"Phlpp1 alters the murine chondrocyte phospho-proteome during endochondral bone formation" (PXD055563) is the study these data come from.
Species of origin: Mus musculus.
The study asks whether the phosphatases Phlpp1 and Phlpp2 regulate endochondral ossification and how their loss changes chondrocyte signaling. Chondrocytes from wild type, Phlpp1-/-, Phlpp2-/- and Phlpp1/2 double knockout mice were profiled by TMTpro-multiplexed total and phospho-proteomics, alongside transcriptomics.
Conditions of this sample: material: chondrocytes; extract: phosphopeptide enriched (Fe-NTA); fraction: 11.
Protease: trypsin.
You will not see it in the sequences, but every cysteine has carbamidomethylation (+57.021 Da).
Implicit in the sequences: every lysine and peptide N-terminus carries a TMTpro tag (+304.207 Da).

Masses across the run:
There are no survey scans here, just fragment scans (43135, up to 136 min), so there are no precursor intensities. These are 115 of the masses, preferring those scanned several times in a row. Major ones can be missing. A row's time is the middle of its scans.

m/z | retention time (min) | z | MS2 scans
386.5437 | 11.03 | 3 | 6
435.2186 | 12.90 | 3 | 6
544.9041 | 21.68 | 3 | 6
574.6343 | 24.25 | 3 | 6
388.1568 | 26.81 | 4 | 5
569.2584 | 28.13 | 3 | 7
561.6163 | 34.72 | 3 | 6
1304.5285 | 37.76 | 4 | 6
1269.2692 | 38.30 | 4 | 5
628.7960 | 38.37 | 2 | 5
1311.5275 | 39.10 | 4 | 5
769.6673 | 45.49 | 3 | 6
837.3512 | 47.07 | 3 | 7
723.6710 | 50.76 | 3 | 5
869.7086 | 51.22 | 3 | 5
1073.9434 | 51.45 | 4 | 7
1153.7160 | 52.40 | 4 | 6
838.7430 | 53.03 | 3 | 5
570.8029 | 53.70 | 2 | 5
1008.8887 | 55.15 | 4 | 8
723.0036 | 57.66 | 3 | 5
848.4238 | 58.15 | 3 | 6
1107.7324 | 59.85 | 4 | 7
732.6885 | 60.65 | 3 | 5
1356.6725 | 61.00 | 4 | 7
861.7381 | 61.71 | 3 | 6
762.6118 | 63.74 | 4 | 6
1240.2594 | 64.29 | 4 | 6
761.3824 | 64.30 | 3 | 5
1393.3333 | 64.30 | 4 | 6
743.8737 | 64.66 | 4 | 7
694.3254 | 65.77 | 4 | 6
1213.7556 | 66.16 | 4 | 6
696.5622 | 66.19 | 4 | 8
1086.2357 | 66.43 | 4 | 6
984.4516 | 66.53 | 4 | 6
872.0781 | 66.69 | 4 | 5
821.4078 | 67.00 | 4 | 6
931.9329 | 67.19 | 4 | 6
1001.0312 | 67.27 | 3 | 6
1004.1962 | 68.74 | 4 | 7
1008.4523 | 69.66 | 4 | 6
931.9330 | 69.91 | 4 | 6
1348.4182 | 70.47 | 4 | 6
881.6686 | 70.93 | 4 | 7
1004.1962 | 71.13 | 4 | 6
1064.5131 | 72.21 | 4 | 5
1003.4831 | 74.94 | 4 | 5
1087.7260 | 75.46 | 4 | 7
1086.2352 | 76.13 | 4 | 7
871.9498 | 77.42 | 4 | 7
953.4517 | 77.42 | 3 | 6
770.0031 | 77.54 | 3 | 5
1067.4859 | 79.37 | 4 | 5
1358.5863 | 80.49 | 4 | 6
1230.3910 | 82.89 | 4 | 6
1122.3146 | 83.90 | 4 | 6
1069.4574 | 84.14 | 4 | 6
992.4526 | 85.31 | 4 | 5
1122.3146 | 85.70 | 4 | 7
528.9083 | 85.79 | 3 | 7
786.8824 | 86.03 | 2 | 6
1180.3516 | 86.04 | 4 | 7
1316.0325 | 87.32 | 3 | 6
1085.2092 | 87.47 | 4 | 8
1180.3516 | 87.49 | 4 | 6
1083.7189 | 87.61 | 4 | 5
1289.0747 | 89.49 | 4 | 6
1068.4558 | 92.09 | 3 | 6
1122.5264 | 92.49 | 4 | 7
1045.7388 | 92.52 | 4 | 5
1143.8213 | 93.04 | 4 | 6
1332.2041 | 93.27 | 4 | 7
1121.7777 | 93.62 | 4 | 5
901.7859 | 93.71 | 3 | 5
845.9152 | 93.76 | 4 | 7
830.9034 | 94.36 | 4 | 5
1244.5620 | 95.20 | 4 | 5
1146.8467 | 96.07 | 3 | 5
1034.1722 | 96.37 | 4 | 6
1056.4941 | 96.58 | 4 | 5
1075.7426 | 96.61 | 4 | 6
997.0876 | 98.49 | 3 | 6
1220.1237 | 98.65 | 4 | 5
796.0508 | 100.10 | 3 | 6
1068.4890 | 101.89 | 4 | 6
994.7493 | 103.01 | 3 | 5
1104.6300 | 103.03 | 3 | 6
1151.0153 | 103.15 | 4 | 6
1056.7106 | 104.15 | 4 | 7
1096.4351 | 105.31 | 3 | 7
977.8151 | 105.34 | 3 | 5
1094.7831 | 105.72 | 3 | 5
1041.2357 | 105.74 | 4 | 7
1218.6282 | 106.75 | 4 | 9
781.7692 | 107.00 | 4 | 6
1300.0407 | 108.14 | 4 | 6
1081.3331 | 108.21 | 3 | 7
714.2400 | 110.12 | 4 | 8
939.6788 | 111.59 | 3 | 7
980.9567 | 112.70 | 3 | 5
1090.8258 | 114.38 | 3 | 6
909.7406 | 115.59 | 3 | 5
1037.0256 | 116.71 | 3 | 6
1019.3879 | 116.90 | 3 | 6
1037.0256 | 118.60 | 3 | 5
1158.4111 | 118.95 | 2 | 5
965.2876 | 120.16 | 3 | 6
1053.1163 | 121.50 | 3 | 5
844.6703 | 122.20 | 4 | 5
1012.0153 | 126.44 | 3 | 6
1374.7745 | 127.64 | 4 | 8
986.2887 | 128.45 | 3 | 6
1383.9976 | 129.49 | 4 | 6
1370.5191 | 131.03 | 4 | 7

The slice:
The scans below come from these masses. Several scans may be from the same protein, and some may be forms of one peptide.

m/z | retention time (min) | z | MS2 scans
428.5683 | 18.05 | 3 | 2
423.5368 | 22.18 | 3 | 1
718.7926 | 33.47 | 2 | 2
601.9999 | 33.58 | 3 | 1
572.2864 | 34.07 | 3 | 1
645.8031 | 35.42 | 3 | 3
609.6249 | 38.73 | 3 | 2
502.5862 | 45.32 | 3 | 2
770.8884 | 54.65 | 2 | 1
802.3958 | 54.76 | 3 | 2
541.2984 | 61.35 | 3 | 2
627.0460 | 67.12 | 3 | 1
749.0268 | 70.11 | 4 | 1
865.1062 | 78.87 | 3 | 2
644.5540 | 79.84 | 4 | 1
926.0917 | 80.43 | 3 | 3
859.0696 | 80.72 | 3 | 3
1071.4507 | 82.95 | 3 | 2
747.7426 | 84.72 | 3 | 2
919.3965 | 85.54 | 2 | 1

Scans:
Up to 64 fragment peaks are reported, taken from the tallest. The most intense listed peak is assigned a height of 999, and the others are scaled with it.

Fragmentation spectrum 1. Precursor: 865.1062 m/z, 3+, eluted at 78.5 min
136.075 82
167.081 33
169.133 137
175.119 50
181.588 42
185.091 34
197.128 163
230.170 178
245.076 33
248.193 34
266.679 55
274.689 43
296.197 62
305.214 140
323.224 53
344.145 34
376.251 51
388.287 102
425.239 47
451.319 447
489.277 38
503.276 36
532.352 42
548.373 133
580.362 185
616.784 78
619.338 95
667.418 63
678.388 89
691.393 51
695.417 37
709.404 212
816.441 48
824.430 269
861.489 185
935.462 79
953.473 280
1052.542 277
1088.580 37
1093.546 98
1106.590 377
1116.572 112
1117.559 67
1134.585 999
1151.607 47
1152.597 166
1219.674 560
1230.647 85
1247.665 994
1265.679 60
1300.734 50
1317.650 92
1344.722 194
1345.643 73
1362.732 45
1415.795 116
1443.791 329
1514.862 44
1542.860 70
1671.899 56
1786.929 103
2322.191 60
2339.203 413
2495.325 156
Proposed peptides: {"ARYPSGS(+79.97)EIPVVEDEEK": "low", "ARYPS(+79.97)GSEIPVVEDEEK": "low"}
The site of the modification is ambiguous.
Peaks accounted for under the best match:
- 451.319: y1
- 580.362: y2
- 709.404: y3
- 824.430: y4
- 953.473: y5
- 1052.542: y6
- 1151.607: y7
- 376.251: b1
- 532.352: b2
- 266.679: b2++
- 695.417: b3
- 616.784: b8++
- 1345.643: b9
- 691.393: y3-H2O
- 935.462: y5-H2O
- 1230.647: y8-H2O
- 678.388: b3-NH3
- 861.489: b5-H2O
- 503.276: b7-H3PO4++
- 1134.585: b8-H3PO4
- 1247.665: b9-H3PO4
- 1344.722: b10-H3PO4
- 1443.791: b11-H3PO4
- 1542.860: b12-H3PO4
- 1671.899: b13-H3PO4
- 1786.929: b14-H3PO4
- 667.418: a3
- 1317.650: a9
- 167.081: internal-PS-H2O
- 169.133: internal-PV-CO
- 185.091: internal-PS
- 197.128: internal-PV
- 245.076: internal-ED
- 296.197: internal-PVV
- 344.145: internal-VED
- 425.239: internal-PVVE
- 136.075: Y immonium
- 305.214: whole tag

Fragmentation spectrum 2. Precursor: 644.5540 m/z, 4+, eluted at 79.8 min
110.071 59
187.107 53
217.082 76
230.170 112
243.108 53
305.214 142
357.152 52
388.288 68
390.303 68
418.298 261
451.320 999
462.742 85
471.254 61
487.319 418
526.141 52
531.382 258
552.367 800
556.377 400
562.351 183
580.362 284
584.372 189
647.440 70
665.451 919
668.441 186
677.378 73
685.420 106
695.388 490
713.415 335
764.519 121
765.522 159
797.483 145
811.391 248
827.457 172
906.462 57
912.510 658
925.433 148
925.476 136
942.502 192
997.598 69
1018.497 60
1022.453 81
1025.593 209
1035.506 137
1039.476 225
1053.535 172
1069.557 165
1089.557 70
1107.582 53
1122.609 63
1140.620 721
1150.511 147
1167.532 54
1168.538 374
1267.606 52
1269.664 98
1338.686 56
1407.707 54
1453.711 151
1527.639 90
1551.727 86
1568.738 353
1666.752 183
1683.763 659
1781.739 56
Proposed peptides: {"LLHEDLDES(+79.97)DDDVDEK": "high"}
Peaks accounted for:
- 451.320: y1
- 580.362: y2
- 695.388: y3
- 418.298: b1
- 531.382: b2
- 668.441: b3
- 797.483: b4
- 912.510: b5
- 1025.593: b6
- 1140.620: b7
- 1269.664: b8
- 1781.739: b12
- 562.351: y2-H2O
- 677.378: y3-H2O
- 1122.609: b7-H2O
- 1338.686: b9-H3PO4
- 1453.711: b10-H3PO4
- 1568.738: b11-H3PO4
- 1683.763: b12-H3PO4
- 390.303: a1
- 997.598: a6
- 110.071: H immonium
- 305.214: whole tag

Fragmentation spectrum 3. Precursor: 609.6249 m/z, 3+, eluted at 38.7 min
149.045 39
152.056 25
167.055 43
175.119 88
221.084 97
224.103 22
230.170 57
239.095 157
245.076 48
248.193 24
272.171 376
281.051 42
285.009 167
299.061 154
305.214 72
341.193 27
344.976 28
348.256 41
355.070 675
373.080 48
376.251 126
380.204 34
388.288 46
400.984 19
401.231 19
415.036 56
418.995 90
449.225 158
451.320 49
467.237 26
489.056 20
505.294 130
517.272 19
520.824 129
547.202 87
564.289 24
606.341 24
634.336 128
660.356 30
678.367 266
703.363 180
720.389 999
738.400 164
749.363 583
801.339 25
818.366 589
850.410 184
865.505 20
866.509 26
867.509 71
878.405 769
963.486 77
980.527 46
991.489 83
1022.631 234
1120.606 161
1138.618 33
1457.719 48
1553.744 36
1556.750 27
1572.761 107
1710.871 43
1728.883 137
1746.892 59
Proposed peptides: unassigned

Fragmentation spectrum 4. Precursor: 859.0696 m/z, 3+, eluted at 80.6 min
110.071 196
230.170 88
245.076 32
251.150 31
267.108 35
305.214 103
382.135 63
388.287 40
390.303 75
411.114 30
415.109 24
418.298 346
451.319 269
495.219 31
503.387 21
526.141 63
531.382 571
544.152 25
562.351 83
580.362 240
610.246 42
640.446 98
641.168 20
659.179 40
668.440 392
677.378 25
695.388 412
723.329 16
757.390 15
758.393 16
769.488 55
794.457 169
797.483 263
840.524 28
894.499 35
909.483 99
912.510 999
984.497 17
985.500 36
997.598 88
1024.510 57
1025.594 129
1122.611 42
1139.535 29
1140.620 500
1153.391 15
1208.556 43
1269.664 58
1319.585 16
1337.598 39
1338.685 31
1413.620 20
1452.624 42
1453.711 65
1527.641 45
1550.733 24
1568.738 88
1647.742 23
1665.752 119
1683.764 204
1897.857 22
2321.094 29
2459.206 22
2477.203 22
The same neutral mass as scan 2, at another charge. The peaks in common include scan 2's b4, b5, b6, b7, b8, y1, y2 and y3.
Proposed peptides: {"LLHEDLDES(+79.97)DDDVDEK": "high"}
Peaks accounted for:
- 451.319: y1
- 580.362: y2
- 695.388: y3
- 794.457: y4
- 909.483: y5
- 1024.510: y6
- 1139.535: y7
- 418.298: b1
- 531.382: b2
- 668.440: b3
- 797.483: b4
- 912.510: b5
- 1025.594: b6
- 1140.620: b7
- 1269.664: b8
- 562.351: y2-H2O
- 677.378: y3-H2O
- 1208.556: y8-H3PO4
- 1337.598: y9-H3PO4
- 1452.624: y10-H3PO4
- 894.499: b5-H2O
- 1122.611: b7-H2O
- 1338.685: b9-H3PO4
- 1453.711: b10-H3PO4
- 1568.738: b11-H3PO4
- 1683.764: b12-H3PO4
- 1897.857: b14-H3PO4
- 390.303: a1
- 503.387: a2
- 640.446: a3
- 769.488: a4
- 997.598: a6
- 245.076: internal-ED
- 251.150: internal-LH
- 267.108: internal-HE
- 382.135: internal-HED
- 495.219: internal-LHED
- 110.071: H immonium
- 305.214: whole tag

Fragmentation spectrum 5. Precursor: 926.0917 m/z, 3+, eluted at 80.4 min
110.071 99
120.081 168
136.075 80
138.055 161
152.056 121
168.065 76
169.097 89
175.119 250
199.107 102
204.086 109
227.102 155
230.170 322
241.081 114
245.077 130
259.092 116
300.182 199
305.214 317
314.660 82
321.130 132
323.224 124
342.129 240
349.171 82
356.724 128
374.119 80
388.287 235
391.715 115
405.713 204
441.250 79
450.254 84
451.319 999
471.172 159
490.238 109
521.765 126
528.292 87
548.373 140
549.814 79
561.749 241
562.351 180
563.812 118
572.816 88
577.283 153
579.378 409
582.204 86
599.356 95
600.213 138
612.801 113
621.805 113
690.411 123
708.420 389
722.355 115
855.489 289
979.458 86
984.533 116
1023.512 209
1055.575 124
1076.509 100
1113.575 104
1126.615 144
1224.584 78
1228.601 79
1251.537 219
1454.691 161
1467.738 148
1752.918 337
Proposed peptides: {"RS(+79.97)S(+79.97)LVDEAPEDEEFEQK": "high"}
Peaks accounted for:
- 451.319: y1
- 579.378: y2
- 708.420: y3
- 855.489: y4
- 984.533: y5
- 1113.575: y6
- 1228.601: y7
- 1454.691: y9
- 314.660: b2++
- 561.749: b6++
- 1251.537: b7
- 562.351: y2-NH3
- 690.411: y3-H2O
- 349.171: b3-H3PO4++
- 405.713: b4-H3PO4++
- 577.283: b7-H3PO4++
- 1224.584: b8-H3PO4
- 612.801: b8-H3PO4++
- 169.097: internal-AP
- 199.107: internal-PE-CO
- 227.102: internal-PE
- 241.081: internal-EE-H2O
- 245.077: internal-DE
- 259.092: internal-EE
- 342.129: internal-PED
- 374.119: internal-EDE
- 471.172: internal-PEDE
- 600.213: internal-PEDEE
- 120.081: F immonium
- 305.214: whole tag

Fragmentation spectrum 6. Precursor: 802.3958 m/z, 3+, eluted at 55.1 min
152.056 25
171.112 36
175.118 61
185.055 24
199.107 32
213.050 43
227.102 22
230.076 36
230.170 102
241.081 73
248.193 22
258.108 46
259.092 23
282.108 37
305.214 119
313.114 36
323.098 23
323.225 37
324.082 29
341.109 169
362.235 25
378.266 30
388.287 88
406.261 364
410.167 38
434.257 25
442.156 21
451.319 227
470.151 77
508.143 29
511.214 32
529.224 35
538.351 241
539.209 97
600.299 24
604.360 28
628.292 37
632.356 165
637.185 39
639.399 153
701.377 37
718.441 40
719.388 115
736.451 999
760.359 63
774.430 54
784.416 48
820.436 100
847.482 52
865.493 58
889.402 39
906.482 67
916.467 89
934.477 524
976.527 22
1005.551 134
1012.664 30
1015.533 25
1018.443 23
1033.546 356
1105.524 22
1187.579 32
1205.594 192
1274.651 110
Proposed peptides: {"TPESTNVPS(+79.97)DQEPTSK": "high"}
Peaks accounted for:
- 451.319: y1
- 538.351: y2
- 639.399: y3
- 736.451: y4
- 865.493: y5
- 406.261: b1
- 632.356: b3
- 719.388: b4
- 820.436: b5
- 934.477: b6
- 1033.546: b7
- 718.441: y4-H2O
- 847.482: y5-H2O
- 976.527: y6-NH3
- 1274.651: y9-H3PO4
- 701.377: b4-H2O
- 916.467: b6-H2O
- 1015.533: b7-H2O
- 378.266: a1
- 604.360: a3
- 906.482: a6
- 1005.551: a7
- 171.112: internal-PT-CO
- 199.107: internal-PT
- 227.102: internal-PE
- 258.108: internal-QE
- 508.143: internal-PS(+79.97)DQ
- 529.224: internal-PESTN
- 628.292: internal-PESTNV
- 637.185: internal-PS(+79.97)DQE
- 305.214: whole tag

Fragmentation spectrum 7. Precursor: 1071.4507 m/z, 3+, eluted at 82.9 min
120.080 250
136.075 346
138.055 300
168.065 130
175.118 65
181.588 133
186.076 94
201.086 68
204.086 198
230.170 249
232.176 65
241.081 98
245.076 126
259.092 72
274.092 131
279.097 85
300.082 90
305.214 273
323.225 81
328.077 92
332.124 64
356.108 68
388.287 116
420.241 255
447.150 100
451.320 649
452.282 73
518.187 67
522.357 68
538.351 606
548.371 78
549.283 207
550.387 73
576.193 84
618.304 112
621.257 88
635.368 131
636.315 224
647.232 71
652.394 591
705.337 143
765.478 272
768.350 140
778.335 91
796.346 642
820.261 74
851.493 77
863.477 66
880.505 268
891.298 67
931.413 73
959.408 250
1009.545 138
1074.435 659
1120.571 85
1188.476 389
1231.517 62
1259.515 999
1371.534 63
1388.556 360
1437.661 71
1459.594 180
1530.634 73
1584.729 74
Proposed peptides: {"DESCYDNAEAAFS(+79.97)DDEEDLNSK": "high"}
Peaks accounted for:
- 451.320: y1
- 538.351: y2
- 652.394: y3
- 765.478: y4
- 880.505: y5
- 1009.545: y6
- 420.241: b1
- 549.283: b2
- 636.315: b3
- 796.346: b4
- 959.408: b5
- 1074.435: b6
- 1188.476: b7
- 1259.515: b8
- 1388.556: b9
- 1459.594: b10
- 1530.634: b11
- 635.368: y3-NH3
- 863.477: y5-NH3
- 1120.571: y7-H2O
- 1437.661: y10-H3PO4
- 1584.729: y11-H3PO4
- 618.304: b3-H2O
- 778.335: b4-H2O
- 1371.534: b9-NH3
- 768.350: a4
- 931.413: a5
- 1231.517: a8
- 201.086: internal-AE
- 241.081: internal-EE-H2O
- 245.076: internal-DE
- 259.092: internal-EE
- 279.097: internal-YD
- 120.080: F immonium
- 136.075: Y immonium
- 305.214: whole tag

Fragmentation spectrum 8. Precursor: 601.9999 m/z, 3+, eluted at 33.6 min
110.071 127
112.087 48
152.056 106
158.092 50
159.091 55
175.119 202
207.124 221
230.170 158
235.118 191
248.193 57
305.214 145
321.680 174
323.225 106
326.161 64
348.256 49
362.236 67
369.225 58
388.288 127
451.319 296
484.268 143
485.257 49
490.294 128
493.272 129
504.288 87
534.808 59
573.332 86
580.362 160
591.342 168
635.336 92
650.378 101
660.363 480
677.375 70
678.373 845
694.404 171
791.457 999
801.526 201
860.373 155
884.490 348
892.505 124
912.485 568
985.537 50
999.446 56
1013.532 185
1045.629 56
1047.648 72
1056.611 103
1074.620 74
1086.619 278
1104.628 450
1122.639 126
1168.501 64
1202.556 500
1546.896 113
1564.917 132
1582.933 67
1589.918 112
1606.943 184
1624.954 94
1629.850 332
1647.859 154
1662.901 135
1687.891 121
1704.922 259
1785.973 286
Proposed peptides: {"GQTSPHTPNEK": "high"}
Peaks accounted for:
- 451.319: y1
- 580.362: y2
- 694.404: y3
- 791.457: y4
- 892.505: y5
- 362.236: b1
- 490.294: b2
- 591.342: b3
- 678.373: b4
- 912.485: b6
- 1013.532: b7
- 677.375: y3-NH3
- 573.332: b3-H2O
- 660.363: b4-H2O
- 650.378: a4
- 884.490: a6
- 985.537: a7
- 110.071: H immonium
- 305.214: whole tag

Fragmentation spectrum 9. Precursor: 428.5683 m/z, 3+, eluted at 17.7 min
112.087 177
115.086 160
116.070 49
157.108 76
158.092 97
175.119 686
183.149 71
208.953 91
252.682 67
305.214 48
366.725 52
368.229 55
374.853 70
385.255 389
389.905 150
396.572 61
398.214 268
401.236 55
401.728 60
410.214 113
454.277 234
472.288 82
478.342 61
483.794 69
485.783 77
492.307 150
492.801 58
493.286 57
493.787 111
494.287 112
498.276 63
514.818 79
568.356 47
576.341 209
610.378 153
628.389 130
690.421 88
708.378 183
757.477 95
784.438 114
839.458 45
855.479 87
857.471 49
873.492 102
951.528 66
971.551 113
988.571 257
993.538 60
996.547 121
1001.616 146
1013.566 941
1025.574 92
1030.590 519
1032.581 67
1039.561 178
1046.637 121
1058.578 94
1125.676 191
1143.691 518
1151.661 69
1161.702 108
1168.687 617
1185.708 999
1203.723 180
Proposed peptides: {"RDRS(+79.97)PIR": "low"}
Peaks accounted for:
- 175.119: y1
- 385.255: y3
- 576.341: b2
- 366.725: b3++
- 157.108: y1-H2O
- 158.092: y1-NH3
- 368.229: y3-NH3
- 454.277: y4-H3PO4
- 610.378: y5-H3PO4
- 401.236: b4-H3PO4++
- 112.087: R-NH3 immonium
- 305.214: whole tag

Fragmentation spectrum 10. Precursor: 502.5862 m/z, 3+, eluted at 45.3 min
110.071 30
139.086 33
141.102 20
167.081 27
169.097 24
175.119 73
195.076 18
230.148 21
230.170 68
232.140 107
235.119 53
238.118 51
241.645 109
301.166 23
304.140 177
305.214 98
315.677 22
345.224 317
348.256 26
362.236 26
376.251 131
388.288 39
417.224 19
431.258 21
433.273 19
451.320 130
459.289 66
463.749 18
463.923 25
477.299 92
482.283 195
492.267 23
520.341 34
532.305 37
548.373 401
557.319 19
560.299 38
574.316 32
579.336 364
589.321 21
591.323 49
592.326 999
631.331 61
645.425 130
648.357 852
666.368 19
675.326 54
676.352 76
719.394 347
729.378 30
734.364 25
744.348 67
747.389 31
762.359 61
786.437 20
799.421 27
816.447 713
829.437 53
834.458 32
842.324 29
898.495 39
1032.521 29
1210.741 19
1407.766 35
Proposed peptides: {"ATDPAS(+79.97)PHIGR": "high"}
Peaks accounted for:
- 175.119: y1
- 232.140: y2
- 345.224: y3
- 482.283: y4
- 241.645: y4++
- 579.336: y5
- 376.251: b1
- 477.299: b2
- 592.326: b3
- 648.357: y6-H3PO4
- 719.394: y7-H3PO4
- 816.447: y8-H3PO4
- 1032.521: y10-H3PO4
- 459.289: b2-H2O
- 574.316: b3-H2O
- 829.437: b6-H3PO4
- 348.256: a1
- 141.102: internal-PA-CO
- 169.097: internal-PA
- 235.119: internal-PH
- 110.071: H immonium
- 305.214: whole tag

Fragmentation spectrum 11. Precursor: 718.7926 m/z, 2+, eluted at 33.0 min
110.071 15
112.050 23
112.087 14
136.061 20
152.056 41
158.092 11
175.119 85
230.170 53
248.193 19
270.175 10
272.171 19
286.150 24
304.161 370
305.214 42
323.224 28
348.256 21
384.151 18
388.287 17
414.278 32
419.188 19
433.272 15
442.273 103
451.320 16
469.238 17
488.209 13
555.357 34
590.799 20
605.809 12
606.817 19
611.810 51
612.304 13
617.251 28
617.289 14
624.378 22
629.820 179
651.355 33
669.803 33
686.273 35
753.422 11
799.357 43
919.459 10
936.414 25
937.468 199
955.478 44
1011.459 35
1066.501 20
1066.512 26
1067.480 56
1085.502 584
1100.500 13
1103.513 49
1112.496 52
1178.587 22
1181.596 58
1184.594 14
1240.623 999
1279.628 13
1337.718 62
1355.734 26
Proposed peptides: {"HIS(+79.97)ES(+79.97)DER": "high"}
Peaks accounted for:
- 175.119: y1
- 304.161: y2
- 419.188: y3
- 442.273: b1
- 555.357: b2
- 158.092: y1-NH3
- 286.150: y2-H2O
- 488.209: y4-H3PO4
- 617.251: y5-H3PO4
- 624.378: b3-H3PO4
- 753.422: b4-H3PO4
- 414.278: a1
- 669.803: prec-H3PO4++
- 110.071: H immonium
- 112.087: R-NH3 immonium
- 305.214: whole tag

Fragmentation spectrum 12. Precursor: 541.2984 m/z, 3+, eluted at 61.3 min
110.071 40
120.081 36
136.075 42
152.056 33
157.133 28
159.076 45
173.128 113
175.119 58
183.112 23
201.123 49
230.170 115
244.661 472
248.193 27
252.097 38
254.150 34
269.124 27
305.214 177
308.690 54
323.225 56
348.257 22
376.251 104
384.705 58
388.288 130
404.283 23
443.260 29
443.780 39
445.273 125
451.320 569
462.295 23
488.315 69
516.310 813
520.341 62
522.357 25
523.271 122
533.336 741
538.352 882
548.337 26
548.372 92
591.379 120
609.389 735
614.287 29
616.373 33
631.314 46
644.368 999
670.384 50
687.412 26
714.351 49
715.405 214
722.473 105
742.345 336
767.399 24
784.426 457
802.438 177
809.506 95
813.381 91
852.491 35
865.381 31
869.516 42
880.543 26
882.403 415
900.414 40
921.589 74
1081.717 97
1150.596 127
Proposed peptides: {"AS(+79.97)AQASLASK": "high"}
Peaks accounted for:
- 451.320: y1
- 538.352: y2
- 609.389: y3
- 722.473: y4
- 809.506: y5
- 880.543: y6
- 376.251: b1
- 614.287: b3
- 742.345: b4
- 813.381: b5
- 900.414: b6
- 520.341: y2-H2O
- 591.379: y3-H2O
- 445.273: b2-H3PO4
- 516.310: b3-H3PO4
- 644.368: b4-H3PO4
- 715.405: b5-H3PO4
- 802.438: b6-H3PO4
- 882.403: b6-H2O
- 348.257: a1
- 714.351: a4
- 159.076: internal-AS
- 173.128: internal-SL-CO
- 183.112: internal-SL-H2O
- 201.123: internal-SL
- 305.214: whole tag

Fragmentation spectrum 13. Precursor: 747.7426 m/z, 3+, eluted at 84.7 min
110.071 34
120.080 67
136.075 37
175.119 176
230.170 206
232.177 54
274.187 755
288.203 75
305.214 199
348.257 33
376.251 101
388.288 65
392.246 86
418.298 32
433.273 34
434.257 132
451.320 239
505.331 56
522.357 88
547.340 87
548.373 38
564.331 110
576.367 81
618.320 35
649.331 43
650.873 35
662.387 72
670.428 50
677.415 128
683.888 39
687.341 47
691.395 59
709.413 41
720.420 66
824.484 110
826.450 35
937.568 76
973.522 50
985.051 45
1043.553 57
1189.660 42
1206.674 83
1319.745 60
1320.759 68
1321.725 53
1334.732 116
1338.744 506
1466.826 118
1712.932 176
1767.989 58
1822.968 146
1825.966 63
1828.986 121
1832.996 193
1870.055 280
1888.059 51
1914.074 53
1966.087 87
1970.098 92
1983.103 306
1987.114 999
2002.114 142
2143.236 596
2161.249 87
Proposed peptides: {"ASTIFLSKS(+79.97)QTDVR": "fairly high", "ASTIFLS(+79.97)KSQTDVR": "very low"}
The site of the modification is ambiguous.
Peaks accounted for under the best match:
- 175.119: y1
- 274.187: y2
- 618.320: y5
- 376.251: b1
- 564.331: b3
- 677.415: b4
- 824.484: b5
- 937.568: b6
- 687.341: y6-H3PO4
- 1206.674: y8-H3PO4
- 1466.826: y10-H3PO4
- 1767.989: y13-H3PO4
- 1870.055: b12-H3PO4
- 348.257: a1
- 120.080: F immonium
- 305.214: whole tag

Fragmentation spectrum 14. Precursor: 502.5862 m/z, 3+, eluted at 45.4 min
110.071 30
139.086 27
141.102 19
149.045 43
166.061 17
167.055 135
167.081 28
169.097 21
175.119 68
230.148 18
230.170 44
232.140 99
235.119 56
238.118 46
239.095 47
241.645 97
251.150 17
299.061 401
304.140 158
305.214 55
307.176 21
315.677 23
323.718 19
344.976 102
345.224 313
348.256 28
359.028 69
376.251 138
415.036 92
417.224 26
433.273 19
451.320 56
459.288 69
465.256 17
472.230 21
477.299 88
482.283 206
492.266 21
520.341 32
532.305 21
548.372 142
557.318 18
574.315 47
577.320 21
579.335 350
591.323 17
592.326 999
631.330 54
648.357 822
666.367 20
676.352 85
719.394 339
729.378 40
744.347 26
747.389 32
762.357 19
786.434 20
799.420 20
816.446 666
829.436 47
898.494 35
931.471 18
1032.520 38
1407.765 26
The same precursor as scan 10 and at about the same time. The peaks in common include that scan's b2, b3, y1, y2, y3, y4, y4++ and y5.
Proposed peptides: {"ATDPAS(+79.97)PHIGR": "high"}
Peaks accounted for:
- 175.119: y1
- 232.140: y2
- 345.224: y3
- 482.283: y4
- 241.645: y4++
- 579.335: y5
- 376.251: b1
- 477.299: b2
- 592.326: b3
- 465.256: y4-NH3
- 648.357: y6-H3PO4
- 719.394: y7-H3PO4
- 816.446: y8-H3PO4
- 931.471: y9-H3PO4
- 1032.520: y10-H3PO4
- 459.288: b2-H2O
- 574.315: b3-H2O
- 829.436: b6-H3PO4
- 348.256: a1
- 141.102: internal-PA-CO
- 169.097: internal-PA
- 235.119: internal-PH
- 251.150: internal-HI
- 110.071: H immonium
- 305.214: whole tag

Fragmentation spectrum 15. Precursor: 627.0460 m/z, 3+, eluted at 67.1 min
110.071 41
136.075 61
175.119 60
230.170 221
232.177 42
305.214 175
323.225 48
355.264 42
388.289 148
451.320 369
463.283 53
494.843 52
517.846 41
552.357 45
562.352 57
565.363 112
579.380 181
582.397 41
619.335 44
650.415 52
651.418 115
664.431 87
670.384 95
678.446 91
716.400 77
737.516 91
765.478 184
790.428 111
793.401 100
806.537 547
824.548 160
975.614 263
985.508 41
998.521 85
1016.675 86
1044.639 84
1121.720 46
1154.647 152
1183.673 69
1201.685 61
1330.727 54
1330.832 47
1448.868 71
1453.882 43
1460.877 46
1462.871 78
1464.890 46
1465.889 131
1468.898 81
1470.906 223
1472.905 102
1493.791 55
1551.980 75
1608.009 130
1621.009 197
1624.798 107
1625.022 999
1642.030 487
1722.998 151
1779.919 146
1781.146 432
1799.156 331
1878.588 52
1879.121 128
Proposed peptides: {"KS(+79.97)PLSVQK": "high"}
Peaks accounted for:
- 451.320: y1
- 579.380: y2
- 678.446: y3
- 765.478: y4
- 975.614: y6
- 737.516: b1
- 1201.685: b5
- 562.352: y2-NH3
- 1044.639: y7-H3PO4
- 806.537: b2-H3PO4
- 1016.675: b4-H3PO4
- 1183.673: b5-H2O
- 552.357: b5-H3PO4++
- 1330.832: b7-H3PO4
- 1879.121: prec
- 305.214: whole tag

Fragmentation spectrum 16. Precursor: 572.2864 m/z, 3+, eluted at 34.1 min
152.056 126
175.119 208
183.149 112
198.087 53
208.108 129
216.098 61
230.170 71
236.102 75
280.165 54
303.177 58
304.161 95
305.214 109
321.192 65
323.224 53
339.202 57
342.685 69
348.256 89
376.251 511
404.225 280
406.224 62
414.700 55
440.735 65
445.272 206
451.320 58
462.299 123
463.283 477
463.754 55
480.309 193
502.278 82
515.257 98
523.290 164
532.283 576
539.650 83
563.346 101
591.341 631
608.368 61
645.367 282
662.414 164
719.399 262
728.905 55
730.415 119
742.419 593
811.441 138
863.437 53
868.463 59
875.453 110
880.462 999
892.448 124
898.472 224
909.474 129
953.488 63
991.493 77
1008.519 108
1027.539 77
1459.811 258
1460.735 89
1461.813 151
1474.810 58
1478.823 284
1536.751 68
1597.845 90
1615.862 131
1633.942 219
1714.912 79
Proposed peptides: {"ASQQSS(+79.97)PIQTQR": "high"}
Peaks accounted for:
- 175.119: y1
- 303.177: y2
- 404.225: y3
- 532.283: y4
- 645.367: y5
- 742.419: y6
- 376.251: b1
- 463.283: b2
- 591.341: b3
- 719.399: b4
- 515.257: y4-NH3
- 811.441: y7-H3PO4
- 406.224: y7-H3PO4++
- 898.472: y8-H3PO4
- 445.272: b2-H2O
- 875.453: b6-H3PO4
- 348.256: a1
- 563.346: a3
- 198.087: internal-SQ-H2O
- 216.098: internal-SQ
- 339.202: internal-PIQ
- 305.214: whole tag

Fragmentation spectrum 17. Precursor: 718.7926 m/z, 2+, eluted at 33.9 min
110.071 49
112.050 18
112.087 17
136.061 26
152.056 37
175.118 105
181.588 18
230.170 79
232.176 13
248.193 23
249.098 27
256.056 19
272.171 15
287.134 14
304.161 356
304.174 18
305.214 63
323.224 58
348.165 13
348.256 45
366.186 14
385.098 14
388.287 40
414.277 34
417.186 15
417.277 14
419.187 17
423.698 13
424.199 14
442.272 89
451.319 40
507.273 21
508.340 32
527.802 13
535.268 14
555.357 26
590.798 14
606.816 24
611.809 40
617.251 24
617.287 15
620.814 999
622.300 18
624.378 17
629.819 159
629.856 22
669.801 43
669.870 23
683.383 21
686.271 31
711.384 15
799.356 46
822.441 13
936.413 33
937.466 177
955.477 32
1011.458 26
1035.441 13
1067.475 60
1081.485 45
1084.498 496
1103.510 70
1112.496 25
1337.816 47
Same precursor as scan 11. The peaks in common include that scan's b1, b2, y1, y2 and y3.
Proposed peptides: {"HIS(+79.97)ES(+79.97)DER": "high"}
Peaks accounted for:
- 175.118: y1
- 304.161: y2
- 419.187: y3
- 442.272: b1
- 555.357: b2
- 287.134: y2-NH3
- 617.251: y5-H3PO4
- 624.378: b3-H3PO4
- 1035.441: b6-H3PO4
- 414.277: a1
- 669.801: prec-H3PO4++
- 110.071: H immonium
- 112.087: R-NH3 immonium
- 305.214: whole tag

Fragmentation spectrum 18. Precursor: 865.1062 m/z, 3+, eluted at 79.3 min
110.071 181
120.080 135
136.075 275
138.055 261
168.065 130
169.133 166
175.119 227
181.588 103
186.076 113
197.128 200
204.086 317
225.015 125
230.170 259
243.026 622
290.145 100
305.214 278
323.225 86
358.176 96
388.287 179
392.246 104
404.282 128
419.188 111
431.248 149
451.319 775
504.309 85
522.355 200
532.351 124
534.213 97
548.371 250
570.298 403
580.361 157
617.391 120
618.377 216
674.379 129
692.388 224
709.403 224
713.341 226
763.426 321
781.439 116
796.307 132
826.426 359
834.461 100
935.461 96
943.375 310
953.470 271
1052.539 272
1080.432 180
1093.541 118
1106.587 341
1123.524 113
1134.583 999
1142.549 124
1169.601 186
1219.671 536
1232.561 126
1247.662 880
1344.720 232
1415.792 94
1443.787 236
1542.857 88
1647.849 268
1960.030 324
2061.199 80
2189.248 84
Proposed peptides: {"ARYPS(+79.97)GSEIPVVEDEEK": "fairly high"}
Peaks accounted for:
- 451.319: y1
- 580.361: y2
- 709.403: y3
- 953.470: y5
- 1052.539: y6
- 532.351: b2
- 1232.561: b8
- 935.461: y5-H2O
- 431.248: b5-H3PO4++
- 1134.583: b8-H3PO4
- 1247.662: b9-H3PO4
- 1344.720: b10-H3PO4
- 713.341: b10-NH3++
- 1443.787: b11-H3PO4
- 1542.857: b12-H3PO4
- 136.075: Y immonium
- 305.214: whole tag

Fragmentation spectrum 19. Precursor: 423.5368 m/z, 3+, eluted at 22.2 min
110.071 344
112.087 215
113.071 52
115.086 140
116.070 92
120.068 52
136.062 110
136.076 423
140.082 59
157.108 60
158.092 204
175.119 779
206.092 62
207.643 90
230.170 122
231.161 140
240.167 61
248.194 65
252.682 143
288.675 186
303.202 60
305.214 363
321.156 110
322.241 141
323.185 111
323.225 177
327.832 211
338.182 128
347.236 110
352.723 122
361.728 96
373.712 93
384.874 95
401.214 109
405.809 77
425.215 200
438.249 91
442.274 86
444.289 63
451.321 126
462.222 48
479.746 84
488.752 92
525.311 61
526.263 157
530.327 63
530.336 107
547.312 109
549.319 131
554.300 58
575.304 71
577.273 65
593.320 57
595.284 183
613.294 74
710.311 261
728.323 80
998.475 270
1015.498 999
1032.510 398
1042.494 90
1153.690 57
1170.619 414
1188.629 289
Proposed peptides: {"RDS(+79.97)TSYR": "high"}
Peaks accounted for:
- 175.119: y1
- 338.182: y2
- 425.215: y3
- 526.263: y4
- 231.161: b1++
- 288.675: b2++
- 157.108: y1-H2O
- 158.092: y1-NH3
- 321.156: y2-NH3
- 595.284: y5-H3PO4
- 710.311: y6-H3PO4
- 323.185: b3-H3PO4++
- 373.712: b4-H3PO4++
- 112.087: R-NH3 immonium
- 136.076: Y immonium
- 305.214: whole tag

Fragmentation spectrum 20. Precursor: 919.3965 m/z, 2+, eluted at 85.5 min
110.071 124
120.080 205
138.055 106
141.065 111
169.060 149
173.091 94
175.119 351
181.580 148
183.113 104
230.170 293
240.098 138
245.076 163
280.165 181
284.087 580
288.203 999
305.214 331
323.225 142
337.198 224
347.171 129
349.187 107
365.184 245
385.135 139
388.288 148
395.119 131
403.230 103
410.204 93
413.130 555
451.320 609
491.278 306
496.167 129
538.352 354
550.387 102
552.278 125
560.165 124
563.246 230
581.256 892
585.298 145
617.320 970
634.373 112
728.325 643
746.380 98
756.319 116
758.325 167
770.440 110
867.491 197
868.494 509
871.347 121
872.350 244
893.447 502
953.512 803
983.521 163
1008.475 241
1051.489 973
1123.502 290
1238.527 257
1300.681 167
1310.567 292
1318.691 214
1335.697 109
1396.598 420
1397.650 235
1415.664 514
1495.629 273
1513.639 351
Proposed peptides: unassigned

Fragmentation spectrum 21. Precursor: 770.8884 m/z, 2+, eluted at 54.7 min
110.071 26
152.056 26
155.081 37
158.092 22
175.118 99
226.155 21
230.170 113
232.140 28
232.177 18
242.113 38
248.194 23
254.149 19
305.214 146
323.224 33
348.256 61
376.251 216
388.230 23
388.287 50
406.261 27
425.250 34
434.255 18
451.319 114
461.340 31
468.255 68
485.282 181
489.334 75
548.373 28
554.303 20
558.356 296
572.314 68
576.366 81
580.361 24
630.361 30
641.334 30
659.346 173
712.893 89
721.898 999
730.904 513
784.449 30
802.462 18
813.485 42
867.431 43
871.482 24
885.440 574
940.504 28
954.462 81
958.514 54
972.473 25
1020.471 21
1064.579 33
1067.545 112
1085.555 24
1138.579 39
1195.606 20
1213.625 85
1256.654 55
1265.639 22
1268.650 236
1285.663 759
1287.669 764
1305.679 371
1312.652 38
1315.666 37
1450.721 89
Proposed peptides: {"AIS(+79.97)PESSPGVGR": "high"}
Peaks accounted for:
- 175.118: y1
- 232.140: y2
- 388.230: y4
- 485.282: y5
- 572.314: y6
- 659.346: y7
- 885.440: y9
- 376.251: b1
- 489.334: b2
- 158.092: y1-NH3
- 468.255: y5-NH3
- 554.303: y6-H2O
- 641.334: y7-H2O
- 867.431: y9-H2O
- 954.462: y10-H3PO4
- 1067.545: y11-H3PO4
- 558.356: b3-H3PO4
- 784.449: b5-H3PO4
- 871.482: b6-H3PO4
- 958.514: b7-H3PO4
- 348.256: a1
- 461.340: a2
- 721.898: prec-H3PO4++
- 155.081: internal-PG
- 242.113: internal-SPG
- 254.149: internal-PGV
- 305.214: whole tag

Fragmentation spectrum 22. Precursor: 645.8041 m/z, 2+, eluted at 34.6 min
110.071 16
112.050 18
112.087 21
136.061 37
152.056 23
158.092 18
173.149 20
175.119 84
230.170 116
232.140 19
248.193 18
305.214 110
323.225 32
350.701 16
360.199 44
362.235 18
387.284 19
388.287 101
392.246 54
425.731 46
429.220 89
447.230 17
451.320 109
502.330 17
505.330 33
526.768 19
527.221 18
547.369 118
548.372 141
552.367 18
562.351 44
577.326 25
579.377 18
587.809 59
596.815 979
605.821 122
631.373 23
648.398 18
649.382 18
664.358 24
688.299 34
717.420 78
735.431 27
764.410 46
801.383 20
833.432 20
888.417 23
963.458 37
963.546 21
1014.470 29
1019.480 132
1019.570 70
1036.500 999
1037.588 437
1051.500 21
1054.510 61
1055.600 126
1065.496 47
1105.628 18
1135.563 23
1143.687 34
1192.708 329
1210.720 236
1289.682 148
Proposed peptides: {"SIGSDS(+79.97)QGR": "high"}
Peaks accounted for:
- 175.119: y1
- 232.140: y2
- 360.199: y3
- 392.246: b1
- 505.330: b2
- 562.351: b3
- 649.382: b4
- 764.410: b5
- 158.092: y1-NH3
- 429.220: y4-H3PO4
- 688.299: y7-H3PO4
- 801.383: y8-H3PO4
- 631.373: b4-H2O
- 833.432: b6-H3PO4
- 596.815: prec-H3PO4++
- 112.087: R-NH3 immonium
- 305.214: whole tag

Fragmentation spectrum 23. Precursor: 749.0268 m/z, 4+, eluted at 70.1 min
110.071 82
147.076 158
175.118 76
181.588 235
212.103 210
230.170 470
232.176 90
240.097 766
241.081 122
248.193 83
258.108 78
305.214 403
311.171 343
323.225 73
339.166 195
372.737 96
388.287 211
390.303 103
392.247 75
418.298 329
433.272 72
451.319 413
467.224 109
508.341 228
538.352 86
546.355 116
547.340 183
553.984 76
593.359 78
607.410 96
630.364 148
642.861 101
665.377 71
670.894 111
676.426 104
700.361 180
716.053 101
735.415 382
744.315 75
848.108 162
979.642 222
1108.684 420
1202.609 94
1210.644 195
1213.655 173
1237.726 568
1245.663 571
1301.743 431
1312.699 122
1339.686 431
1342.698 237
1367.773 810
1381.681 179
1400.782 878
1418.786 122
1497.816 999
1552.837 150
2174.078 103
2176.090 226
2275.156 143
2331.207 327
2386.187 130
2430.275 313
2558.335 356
Proposed peptides: unassigned

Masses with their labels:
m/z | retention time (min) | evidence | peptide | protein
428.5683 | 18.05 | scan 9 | RDRS(+79.97)PIR (uncertain) | -
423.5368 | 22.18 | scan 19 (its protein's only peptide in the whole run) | RDS(+79.97)TSYR | Ddx17 (rests on one peptide)
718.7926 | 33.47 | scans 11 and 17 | HIS(+79.97)ES(+79.97)DER | Pcm1
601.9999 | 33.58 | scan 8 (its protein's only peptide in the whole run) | GQTSPHTPNEK | P3h1 (rests on one peptide)
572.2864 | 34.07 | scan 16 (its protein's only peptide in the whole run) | ASQQSS(+79.97)PIQTQR | Ctdspl2 (rests on one peptide)
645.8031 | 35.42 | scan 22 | SIGSDS(+79.97)QGR | Pcm1
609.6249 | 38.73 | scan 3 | unassigned | -
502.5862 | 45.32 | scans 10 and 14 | ATDPAS(+79.97)PHIGR | Svil
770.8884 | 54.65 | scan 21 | AIS(+79.97)PESSPGVGR | Pcm1
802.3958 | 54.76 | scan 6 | TPESTNVPS(+79.97)DQEPTSK | Pcm1
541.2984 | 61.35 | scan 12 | AS(+79.97)AQASLASK | Pcm1
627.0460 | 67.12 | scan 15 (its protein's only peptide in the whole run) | KS(+79.97)PLSVQK | Nsd2 (rests on one peptide)
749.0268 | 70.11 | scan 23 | unassigned | -
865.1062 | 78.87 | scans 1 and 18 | ARYPS(+79.97)GSEIPVVEDEEK | a variant or close relative of Svil
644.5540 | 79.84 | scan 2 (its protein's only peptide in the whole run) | LLHEDLDES(+79.97)DDDVDEK | Asap2 (rests on one peptide)
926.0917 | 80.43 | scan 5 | RS(+79.97)S(+79.97)LVDEAPEDEEFEQK | Pcm1
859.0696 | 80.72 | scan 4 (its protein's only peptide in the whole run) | LLHEDLDES(+79.97)DDDVDEK | Asap2 (rests on one peptide)
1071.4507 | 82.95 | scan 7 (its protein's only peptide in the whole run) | DESCYDNAEAAFS(+79.97)DDEEDLNSK | Ints3 (rests on one peptide)
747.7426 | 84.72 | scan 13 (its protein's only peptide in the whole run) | ASTIFLSKS(+79.97)QTDVR (site uncertain) | Ccny (or a close relative) (rests on one peptide)
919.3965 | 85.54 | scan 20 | unassigned | -

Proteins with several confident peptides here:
- Scans 1, 10, 14 and 18: 2 peptides of Supervillin (Svil, Q8K4L3) or of its close relatives.
- Scans 5, 6, 11, 12, 17, 21 and 22: 6 peptides of Pericentriolar material 1 protein (Pcm1, Q9R0L6). These scans cover residues 63-74, 116-124, 643-659, 1279-1288, 1430-1437 and 1847-1862 of its 2025 residues.